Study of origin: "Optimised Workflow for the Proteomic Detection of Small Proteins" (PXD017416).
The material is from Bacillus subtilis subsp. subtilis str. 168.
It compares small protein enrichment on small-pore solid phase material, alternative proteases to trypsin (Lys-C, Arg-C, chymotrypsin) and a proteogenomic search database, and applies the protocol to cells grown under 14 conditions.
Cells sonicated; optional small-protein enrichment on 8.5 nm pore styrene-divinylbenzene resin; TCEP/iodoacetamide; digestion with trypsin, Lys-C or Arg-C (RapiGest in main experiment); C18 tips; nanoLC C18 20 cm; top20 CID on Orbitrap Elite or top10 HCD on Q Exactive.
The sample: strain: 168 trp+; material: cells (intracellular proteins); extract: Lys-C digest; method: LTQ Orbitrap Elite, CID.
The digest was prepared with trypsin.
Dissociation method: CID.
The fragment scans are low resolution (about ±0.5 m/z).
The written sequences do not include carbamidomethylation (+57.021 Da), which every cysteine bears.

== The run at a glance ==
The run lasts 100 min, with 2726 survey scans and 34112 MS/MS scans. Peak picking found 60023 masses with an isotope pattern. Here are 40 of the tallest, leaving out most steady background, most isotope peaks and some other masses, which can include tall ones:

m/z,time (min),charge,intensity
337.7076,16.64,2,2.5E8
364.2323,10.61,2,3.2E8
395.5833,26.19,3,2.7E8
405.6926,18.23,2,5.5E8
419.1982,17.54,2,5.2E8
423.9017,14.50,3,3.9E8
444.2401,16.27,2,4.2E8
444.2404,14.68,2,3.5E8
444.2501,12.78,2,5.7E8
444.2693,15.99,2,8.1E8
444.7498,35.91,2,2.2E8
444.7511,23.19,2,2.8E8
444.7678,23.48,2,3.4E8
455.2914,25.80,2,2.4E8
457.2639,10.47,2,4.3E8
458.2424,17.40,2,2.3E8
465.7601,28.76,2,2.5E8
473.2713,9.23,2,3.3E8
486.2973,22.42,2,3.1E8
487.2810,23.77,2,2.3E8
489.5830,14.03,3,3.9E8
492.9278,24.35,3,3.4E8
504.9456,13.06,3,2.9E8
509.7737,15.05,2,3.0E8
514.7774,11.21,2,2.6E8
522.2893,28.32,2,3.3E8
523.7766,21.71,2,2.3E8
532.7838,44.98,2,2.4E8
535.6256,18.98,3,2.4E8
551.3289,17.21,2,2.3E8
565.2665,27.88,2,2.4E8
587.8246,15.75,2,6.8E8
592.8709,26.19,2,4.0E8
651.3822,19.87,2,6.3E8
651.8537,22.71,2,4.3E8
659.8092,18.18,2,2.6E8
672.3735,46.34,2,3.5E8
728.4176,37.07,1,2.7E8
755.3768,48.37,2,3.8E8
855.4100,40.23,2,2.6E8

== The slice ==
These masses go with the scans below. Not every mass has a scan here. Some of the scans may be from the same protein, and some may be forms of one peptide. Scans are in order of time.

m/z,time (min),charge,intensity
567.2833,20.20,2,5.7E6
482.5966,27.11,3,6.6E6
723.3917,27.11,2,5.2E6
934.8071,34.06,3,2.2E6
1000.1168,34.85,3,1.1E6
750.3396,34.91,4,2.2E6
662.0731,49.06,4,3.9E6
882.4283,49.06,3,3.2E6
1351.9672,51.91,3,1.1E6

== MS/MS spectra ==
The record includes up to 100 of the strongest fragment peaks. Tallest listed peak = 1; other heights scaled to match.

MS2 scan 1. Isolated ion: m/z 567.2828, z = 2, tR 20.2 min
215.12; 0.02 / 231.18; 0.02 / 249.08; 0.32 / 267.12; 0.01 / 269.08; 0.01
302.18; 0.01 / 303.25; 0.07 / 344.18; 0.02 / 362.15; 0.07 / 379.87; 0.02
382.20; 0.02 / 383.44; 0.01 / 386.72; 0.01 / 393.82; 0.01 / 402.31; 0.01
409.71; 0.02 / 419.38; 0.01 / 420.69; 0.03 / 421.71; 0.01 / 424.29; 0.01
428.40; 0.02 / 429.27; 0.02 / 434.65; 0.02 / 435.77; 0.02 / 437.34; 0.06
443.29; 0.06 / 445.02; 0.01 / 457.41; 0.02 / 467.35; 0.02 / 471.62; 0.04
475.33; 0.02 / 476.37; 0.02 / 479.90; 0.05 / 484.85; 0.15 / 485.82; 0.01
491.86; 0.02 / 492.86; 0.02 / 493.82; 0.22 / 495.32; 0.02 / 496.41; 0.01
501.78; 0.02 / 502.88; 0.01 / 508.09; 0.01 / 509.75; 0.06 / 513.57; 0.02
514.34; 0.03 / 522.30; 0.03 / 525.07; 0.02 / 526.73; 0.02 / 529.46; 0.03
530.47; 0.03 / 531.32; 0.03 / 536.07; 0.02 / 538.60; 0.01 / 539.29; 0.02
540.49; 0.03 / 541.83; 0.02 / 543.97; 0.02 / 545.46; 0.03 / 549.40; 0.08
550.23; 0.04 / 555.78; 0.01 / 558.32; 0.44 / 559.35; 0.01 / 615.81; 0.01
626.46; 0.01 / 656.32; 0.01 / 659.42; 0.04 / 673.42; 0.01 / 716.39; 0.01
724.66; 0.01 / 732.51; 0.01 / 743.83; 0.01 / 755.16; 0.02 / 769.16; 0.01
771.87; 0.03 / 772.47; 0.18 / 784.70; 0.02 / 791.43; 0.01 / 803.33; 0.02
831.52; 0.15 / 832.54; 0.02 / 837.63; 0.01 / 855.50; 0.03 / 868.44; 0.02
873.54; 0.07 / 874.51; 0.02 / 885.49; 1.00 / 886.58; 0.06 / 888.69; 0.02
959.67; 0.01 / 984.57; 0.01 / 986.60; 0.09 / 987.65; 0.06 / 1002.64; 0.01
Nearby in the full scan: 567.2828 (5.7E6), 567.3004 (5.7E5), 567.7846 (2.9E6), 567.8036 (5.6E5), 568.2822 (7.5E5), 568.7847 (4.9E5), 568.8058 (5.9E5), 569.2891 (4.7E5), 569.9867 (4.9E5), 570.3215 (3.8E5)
Top hit: MNRQELITE
Estimated probability: 99%
Could also be: none
Source protein: Cytidine deaminase (cdd, P19079)
Interpreted peaks:
ion	m/z
y2-18	231.18
y2	249.08
y3	362.15
y4	475.33
b8-18(2+)	484.85
b8(2+)	493.82
b4	530.47
p-18(2+)	558.32
b5	659.42
b6	772.47
b7-17	868.44
b7	885.49
b7 M+1	886.58
y7	888.69
b8	986.60
b8 M+1	987.65

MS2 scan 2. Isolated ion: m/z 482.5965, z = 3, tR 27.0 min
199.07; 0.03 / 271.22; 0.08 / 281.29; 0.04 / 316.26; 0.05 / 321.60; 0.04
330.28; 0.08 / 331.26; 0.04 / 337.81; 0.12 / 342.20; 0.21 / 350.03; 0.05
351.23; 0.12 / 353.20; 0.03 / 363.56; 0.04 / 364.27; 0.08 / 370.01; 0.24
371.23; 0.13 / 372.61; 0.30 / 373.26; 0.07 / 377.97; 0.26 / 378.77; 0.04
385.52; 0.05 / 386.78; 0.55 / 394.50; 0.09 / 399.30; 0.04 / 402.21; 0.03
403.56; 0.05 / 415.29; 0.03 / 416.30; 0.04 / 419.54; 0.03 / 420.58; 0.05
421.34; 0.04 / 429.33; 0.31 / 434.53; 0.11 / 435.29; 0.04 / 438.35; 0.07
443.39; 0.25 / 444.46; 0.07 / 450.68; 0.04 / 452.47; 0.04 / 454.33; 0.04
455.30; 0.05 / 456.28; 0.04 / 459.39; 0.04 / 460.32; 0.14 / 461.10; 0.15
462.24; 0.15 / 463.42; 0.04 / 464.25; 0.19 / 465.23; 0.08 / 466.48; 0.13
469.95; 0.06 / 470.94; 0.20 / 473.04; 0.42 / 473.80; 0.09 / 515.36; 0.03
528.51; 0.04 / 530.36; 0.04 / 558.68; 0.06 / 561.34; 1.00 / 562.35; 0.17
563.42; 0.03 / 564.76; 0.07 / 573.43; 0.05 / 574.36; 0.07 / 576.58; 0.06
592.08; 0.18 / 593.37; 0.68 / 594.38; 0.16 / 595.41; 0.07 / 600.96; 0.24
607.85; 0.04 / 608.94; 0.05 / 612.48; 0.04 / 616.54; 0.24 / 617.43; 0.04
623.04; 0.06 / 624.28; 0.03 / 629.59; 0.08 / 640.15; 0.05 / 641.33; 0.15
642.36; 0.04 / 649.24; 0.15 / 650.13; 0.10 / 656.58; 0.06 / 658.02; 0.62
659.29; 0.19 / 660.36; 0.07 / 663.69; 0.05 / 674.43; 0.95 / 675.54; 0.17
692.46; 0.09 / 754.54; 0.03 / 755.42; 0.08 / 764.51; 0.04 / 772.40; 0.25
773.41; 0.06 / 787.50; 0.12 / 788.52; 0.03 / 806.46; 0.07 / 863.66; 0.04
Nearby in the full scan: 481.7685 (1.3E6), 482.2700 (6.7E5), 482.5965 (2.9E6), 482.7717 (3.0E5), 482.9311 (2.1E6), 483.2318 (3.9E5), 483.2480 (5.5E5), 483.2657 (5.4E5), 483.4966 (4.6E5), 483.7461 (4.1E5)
Relative to scan 1, this peptide measures about 312.22 Da heavier. The peaks in common include that scan's b4, b5 and b6. Moved by the same mass: that scan's y2 to 561.34 (y5 here), y3 to 674.43 (y6 here), y4 to 787.50 (y7 here).
Top hit: MNRQELITEALK
Estimated probability: 99%
Could also be: none
Source protein: Cytidine deaminase (cdd, P19079)
Interpreted peaks:
ion	m/z
y6(2+)	337.81
b6(2+)	386.78
y7(2+)	394.50
b3	402.21
b7(2+)	443.39
y4	460.32
b4	530.36
y5	561.34
y5 M+1	562.35
y10(2+)	600.96
b5-18 or b11-18(2+)	641.33
y11(2+)	658.02
b5	659.29
b5 M+1	660.36
y6	674.43
y6 M+1	675.54
b6	772.40
b6 M+1	773.41
y7	787.50
y7 M+1	788.52

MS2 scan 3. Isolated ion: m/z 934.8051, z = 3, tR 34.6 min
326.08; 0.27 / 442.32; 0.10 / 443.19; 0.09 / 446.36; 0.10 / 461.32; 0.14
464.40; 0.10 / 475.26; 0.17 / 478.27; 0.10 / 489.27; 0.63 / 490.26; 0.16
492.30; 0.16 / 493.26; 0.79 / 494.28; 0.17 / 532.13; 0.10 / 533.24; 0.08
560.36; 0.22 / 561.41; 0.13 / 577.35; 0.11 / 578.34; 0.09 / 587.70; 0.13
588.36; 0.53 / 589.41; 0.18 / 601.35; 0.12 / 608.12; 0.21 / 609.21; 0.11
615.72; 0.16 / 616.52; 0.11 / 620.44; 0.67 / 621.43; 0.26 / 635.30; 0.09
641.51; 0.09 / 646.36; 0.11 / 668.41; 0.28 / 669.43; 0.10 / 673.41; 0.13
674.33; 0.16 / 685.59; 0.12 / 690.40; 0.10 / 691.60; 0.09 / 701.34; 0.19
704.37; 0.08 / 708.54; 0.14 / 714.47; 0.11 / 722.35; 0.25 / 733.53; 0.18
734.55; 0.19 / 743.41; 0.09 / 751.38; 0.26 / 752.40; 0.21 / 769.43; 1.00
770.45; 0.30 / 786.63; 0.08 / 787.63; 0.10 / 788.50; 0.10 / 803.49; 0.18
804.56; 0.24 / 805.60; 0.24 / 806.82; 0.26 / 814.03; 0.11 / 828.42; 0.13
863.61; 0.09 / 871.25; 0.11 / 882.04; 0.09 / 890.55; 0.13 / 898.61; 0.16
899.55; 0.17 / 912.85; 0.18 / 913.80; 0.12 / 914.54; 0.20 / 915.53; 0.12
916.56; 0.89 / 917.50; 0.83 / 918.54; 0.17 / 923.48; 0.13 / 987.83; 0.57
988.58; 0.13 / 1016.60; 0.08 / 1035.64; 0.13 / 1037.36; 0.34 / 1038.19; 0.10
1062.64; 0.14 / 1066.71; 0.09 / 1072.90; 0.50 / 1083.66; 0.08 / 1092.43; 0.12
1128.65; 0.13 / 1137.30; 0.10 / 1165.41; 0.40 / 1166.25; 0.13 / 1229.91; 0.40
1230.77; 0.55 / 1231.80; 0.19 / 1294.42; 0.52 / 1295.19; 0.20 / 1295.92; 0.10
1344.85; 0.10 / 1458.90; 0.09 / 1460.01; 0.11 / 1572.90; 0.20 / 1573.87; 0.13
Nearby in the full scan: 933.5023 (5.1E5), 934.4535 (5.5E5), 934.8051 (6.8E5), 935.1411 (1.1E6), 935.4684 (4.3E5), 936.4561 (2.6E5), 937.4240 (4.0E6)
Top hit: NVGDTRVGDTITSAANPAEEALPGYRK
Estimated probability: 90%
Could also be: none
Source protein: Elongation factor 4 (lepA, P37949)
Interpreted peaks:
ion	m/z
y5	620.44
y5 M+1	621.43
y13(2+)	708.54
y6	733.53
y7	804.56
b18(2+)	871.25
b9	914.54
b9 M+1	915.53
y8-17	916.56
b21(2+)	1035.64
y9	1062.64
b22(2+)	1092.43
b11	1128.65
b12	1229.91
y11	1230.77
y11 M+1	1231.80
y12 or y26(2+)	1344.85
b15	1458.90
b16	1572.90

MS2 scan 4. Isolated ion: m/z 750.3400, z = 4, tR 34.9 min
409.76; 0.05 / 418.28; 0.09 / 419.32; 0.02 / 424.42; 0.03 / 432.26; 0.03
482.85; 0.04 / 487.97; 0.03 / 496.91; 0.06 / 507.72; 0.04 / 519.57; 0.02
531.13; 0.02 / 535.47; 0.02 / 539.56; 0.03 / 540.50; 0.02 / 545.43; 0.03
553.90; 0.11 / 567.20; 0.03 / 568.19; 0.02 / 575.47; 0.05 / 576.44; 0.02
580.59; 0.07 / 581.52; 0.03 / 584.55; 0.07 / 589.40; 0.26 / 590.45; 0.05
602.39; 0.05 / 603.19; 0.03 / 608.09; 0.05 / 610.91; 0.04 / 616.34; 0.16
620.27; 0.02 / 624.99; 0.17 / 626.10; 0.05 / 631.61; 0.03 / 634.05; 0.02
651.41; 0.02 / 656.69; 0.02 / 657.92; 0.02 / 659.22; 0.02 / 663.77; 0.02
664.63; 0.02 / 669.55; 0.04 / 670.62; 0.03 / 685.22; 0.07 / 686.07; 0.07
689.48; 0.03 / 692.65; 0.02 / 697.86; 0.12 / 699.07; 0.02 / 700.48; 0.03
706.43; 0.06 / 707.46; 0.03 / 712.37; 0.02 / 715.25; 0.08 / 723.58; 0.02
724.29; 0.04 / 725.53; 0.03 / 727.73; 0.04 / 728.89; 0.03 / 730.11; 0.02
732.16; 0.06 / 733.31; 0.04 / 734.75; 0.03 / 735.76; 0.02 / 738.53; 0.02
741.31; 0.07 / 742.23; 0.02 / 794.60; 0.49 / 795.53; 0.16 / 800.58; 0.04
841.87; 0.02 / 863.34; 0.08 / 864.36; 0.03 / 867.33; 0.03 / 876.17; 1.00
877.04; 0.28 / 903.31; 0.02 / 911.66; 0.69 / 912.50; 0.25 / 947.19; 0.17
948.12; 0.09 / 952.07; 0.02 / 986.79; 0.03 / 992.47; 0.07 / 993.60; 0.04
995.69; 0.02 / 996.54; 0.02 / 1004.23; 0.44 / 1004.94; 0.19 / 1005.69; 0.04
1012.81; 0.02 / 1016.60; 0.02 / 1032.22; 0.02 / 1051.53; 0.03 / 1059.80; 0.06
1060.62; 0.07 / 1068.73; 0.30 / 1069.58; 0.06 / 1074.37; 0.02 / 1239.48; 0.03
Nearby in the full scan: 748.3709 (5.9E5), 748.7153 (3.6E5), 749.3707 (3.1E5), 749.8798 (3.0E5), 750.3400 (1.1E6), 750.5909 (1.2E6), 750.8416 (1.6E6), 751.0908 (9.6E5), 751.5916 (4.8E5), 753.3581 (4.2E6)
Top hit: VYRGCNIENAAYSMCNCAERTALFK
Estimated probability: 99%
Could also be: none
Source protein: Cytidine deaminase (cdd, P19079)
Interpreted peaks:
ion	m/z
b9(2+)	553.90
b10(2+)	589.40
b11(2+)	624.99
y13(2+)	794.60
b7	863.34
y14(2+)	876.17
y15(2+)	911.66
y16(2+)	947.19
b8	992.47
b8 M+1	993.60
y17(2+)	1004.23
y18(2+)	1068.73

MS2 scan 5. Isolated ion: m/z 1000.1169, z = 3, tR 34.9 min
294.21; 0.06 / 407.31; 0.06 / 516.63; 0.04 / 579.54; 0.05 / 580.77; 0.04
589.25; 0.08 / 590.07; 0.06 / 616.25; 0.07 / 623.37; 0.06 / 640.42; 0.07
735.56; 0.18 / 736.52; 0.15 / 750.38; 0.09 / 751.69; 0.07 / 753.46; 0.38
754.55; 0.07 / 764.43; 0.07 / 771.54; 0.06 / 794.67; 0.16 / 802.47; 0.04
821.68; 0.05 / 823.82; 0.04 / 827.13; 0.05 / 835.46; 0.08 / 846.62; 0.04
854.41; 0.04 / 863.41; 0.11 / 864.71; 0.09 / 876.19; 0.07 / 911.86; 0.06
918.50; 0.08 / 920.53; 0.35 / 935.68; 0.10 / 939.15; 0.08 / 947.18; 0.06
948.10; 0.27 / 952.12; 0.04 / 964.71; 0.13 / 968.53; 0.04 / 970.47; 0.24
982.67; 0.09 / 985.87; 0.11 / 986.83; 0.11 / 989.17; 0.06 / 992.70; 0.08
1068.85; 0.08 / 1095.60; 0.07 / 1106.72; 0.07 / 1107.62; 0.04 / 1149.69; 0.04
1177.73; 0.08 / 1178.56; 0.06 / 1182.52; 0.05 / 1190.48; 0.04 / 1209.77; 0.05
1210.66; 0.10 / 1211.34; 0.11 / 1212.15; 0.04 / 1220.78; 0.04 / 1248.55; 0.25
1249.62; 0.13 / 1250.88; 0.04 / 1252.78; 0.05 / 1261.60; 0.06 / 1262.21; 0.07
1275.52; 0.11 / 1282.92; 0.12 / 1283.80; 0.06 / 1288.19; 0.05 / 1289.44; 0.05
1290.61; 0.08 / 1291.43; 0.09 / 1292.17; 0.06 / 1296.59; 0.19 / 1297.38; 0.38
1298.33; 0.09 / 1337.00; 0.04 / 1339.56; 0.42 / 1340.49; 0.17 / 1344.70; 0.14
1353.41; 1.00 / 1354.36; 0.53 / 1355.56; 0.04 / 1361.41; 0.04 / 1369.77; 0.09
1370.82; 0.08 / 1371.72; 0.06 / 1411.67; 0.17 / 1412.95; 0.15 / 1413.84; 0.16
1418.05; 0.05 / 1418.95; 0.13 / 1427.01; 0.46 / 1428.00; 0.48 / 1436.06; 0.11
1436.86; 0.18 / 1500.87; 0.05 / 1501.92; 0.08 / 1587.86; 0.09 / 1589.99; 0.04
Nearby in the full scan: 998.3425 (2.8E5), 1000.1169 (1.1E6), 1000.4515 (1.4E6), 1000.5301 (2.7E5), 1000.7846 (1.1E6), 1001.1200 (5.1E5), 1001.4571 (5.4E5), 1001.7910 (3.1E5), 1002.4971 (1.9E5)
Same neutral mass as scan 4, at another charge and at about the same time. Shared peaks include that scan's b7, y13(2+), y14(2+), y16(2+) and y18(2+).
Top hit: VYRGCNIENAAYSMCNCAERTALFK
Estimated probability: 99%
Could also be: none
Source protein: Cytidine deaminase (cdd, P19079)
Interpreted peaks:
ion	m/z
y2	294.21
y3	407.31
y5	579.54
y6	735.56
b6	750.38
y13(2+)	794.67
b7	863.41
y7	864.71
y14(2+)	876.19
y8-17	918.50
y8	935.68
y16(2+)	947.18
y18(2+)	1068.85
y9	1095.60
b9	1106.72
b9 M+1	1107.62
b10	1177.73
b10 M+1	1178.56
y10	1209.77
b20(2+)	1210.66
b11	1248.55
b11 M+1	1249.62
y21(2+)	1262.21
y22(2+)	1290.61
b22(2+)	1296.59
b23(2+)	1353.41
y11	1369.77
y11 M+1	1370.82
b12	1411.67
b24(2+)	1427.01
y12	1500.87
y13	1587.86

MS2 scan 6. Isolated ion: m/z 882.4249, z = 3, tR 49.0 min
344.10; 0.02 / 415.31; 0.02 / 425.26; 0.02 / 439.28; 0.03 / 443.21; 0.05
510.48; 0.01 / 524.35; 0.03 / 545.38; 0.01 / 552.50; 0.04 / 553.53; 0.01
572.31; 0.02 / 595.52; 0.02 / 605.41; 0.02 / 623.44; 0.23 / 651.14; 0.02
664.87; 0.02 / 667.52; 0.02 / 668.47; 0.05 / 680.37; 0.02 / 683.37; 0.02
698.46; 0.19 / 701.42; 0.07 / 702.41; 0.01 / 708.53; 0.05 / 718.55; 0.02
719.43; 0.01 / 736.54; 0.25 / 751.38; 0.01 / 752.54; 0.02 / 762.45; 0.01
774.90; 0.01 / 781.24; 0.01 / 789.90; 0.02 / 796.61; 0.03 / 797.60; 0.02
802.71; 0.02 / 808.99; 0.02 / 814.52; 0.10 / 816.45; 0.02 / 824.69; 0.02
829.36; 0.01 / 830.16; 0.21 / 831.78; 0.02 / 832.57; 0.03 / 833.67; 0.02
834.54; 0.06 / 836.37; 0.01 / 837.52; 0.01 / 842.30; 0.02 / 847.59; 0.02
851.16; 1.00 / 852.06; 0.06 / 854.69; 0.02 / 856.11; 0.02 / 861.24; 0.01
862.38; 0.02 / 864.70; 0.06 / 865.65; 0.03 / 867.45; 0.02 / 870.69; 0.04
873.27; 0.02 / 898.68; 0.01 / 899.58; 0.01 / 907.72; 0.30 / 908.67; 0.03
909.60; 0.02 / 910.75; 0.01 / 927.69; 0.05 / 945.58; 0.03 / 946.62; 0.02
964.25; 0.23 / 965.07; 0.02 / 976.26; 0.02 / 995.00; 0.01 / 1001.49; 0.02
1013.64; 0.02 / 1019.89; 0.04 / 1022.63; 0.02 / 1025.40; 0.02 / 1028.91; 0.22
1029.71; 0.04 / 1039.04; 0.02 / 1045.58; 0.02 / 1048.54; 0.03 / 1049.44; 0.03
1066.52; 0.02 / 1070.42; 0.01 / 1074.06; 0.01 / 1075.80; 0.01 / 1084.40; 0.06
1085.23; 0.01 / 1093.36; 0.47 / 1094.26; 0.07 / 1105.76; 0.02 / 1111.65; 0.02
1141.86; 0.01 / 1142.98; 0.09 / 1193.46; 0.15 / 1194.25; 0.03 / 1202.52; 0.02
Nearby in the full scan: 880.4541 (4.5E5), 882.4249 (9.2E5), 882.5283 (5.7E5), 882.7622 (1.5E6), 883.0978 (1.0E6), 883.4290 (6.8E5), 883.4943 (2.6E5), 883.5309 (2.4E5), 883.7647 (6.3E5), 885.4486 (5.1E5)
Top hit: EMTVEELLPGAFSSEDLHDERKL
Estimated probability: 99%
Could also be: none
Source protein: Cytidine deaminase (cdd, P19079)
Interpreted peaks:
ion	m/z
b4-18	443.21
b5-18	572.31
b7-18	814.52
b7	832.57
b7 M+1	833.67
y15(2+)	851.16
y16(2+)	907.72
b8	945.58
b8 M+1	946.62
y17(2+)	964.25
y8	1025.40
y18(2+)	1028.91
y19(2+)	1093.36
y20(2+)	1142.98
b21(2+) or y21(2+)	1193.46

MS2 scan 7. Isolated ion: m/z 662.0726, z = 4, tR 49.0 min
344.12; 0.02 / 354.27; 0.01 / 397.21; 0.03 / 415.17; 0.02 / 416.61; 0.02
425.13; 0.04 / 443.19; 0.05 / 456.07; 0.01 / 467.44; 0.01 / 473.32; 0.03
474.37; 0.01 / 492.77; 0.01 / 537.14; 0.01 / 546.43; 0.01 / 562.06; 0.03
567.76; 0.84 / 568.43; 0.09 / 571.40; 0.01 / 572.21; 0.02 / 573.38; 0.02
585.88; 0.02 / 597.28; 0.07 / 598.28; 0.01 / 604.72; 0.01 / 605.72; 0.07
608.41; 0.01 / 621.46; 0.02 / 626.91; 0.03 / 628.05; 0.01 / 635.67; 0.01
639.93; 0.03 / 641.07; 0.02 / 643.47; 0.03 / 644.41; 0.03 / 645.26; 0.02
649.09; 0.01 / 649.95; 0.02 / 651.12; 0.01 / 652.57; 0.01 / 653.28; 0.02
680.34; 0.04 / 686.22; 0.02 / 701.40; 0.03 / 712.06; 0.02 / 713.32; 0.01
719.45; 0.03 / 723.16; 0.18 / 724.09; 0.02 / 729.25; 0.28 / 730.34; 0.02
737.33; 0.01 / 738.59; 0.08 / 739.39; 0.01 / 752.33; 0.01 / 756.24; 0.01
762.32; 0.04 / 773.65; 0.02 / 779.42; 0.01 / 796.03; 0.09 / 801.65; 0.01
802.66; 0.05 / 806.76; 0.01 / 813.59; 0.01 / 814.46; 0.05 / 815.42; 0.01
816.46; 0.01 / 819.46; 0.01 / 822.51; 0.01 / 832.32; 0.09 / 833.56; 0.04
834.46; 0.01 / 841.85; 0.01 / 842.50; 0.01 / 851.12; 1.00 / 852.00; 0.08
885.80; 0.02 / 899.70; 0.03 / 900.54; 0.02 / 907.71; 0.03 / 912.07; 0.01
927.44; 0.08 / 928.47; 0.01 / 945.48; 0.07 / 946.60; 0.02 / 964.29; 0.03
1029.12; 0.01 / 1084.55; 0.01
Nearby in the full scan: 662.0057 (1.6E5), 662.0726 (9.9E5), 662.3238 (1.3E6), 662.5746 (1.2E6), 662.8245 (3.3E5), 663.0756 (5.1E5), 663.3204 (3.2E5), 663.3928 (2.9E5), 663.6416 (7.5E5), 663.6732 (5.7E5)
The same neutral mass as scan 6, in a different charge state and at about the same time. The peaks in common include scan 6's b7, b8, y15(2+), y16(2+) and y17(2+).
Top hit: EMTVEELLPGAFSSEDLHDERKL
Estimated probability: 99%
Could also be: none
Source protein: Cytidine deaminase (cdd, P19079)
Interpreted peaks:
ion	m/z
b4-18	443.19
y15(3+)	567.76
b5-18	572.21
b6	719.45
y19-18(3+)	723.16
y19(3+) or y12-18(2+)	729.25
y12(2+)	738.59
y21(3+) or b21(3+)	796.03
b7-18	814.46
b7-18 M+1	815.42
b7	832.32
y15(2+)	851.12
y16(2+)	907.71
b8-18	927.44
b8-18 M+1	928.47
b8	945.48
b8 M+1	946.60
y17(2+)	964.29

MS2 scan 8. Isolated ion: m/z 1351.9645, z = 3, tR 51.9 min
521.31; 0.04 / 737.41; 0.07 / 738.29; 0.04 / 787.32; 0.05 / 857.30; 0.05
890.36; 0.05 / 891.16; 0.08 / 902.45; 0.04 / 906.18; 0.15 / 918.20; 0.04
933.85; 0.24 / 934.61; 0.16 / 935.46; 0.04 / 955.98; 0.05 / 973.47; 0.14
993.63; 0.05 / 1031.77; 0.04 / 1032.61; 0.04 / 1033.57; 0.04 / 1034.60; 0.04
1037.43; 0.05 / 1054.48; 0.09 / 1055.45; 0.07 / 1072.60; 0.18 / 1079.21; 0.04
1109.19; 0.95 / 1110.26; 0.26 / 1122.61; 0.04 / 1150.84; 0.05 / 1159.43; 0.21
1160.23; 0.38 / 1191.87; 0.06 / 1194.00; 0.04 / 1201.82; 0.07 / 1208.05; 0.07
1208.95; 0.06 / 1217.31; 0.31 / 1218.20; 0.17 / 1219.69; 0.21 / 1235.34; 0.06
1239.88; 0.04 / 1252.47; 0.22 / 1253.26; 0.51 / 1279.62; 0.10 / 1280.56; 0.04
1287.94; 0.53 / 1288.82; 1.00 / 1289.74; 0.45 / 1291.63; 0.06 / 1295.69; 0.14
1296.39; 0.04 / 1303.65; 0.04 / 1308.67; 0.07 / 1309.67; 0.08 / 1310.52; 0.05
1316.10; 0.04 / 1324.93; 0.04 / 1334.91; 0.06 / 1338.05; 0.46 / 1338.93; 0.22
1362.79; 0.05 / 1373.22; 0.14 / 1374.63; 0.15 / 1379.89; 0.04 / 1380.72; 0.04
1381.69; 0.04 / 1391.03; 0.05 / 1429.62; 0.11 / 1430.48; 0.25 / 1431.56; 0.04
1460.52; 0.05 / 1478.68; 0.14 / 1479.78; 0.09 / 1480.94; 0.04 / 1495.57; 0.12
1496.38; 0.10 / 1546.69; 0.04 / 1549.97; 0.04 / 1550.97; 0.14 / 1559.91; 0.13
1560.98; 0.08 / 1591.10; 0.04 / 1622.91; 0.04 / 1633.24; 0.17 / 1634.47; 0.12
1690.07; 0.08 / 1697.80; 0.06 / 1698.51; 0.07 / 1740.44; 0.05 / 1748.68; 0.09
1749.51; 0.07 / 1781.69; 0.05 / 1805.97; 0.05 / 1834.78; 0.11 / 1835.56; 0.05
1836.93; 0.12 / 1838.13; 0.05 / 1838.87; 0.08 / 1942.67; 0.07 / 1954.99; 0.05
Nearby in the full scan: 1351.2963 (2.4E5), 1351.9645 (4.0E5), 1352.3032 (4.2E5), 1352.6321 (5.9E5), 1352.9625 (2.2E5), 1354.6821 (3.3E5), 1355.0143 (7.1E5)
Top hit: AVSEGDTEFQ[Deamidated]MLAVAADTPGPVSPCGACRQ[Deamidated]VISELCTK
Estimated probability: 35%
Could also be: AVSEGDTEFQMLAVAADTPGPVSPCGACRQ[Deamidated]VISELCTK selected as M+1 (prob. 10%); something else (prob. 55%)
Deamidation and a 13C precursor both add about 1 Da.
Source protein: Cytidine deaminase (cdd, P19079), if the peptide is right
Interpreted peaks (first sequence):
ion	m/z
y4	521.31
y6	737.41
y6 M+1	738.29
y16(2+)	933.85
y20(2+)	1109.19
y21(2+)	1159.43
y22(2+)	1217.31
y23(2+)	1252.47
y24(2+)	1287.94
b12-18	1291.63
b12	1309.67
b12 M+1	1310.52
y25(2+)	1338.05
y26(2+)	1373.22
y27(2+)	1429.62
y28(2+)	1495.57
y29-18(2+) or b15	1550.97
y29(2+)	1559.91
y30(2+)	1633.24
y31(2+)	1697.80
y32(2+)	1748.68
y33(2+)	1805.97
y34(2+)	1834.78
y36(2+)	1942.67

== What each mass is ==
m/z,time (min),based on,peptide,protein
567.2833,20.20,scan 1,MNRQELITE,cdd
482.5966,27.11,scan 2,MNRQELITEALK,cdd
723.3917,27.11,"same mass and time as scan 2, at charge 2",MNRQELITEALK,cdd
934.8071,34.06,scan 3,NVGDTRVGDTITSAANPAEEALPGYRK,lepA
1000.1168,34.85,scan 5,VYRGCNIENAAYSMCNCAERTALFK,cdd
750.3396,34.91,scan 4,VYRGCNIENAAYSMCNCAERTALFK,cdd
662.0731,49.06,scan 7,EMTVEELLPGAFSSEDLHDERKL,cdd
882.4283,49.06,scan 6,EMTVEELLPGAFSSEDLHDERKL,cdd
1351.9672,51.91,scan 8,AVSEGDTEFQ[Deamidated]MLAVAADTPGPVSPCGACRQ[Deamidated]VISELCTK (only a guess),"cdd, if the peptide is right"

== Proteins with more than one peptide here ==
- Scans 1, 2, 4, 5, 6 and 7: 4 peptides of Cytidine deaminase (cdd, P19079). These scans cover residues 1-12, 37-61 and 114-136 of its 136 residues. Scan 8 may belong here too.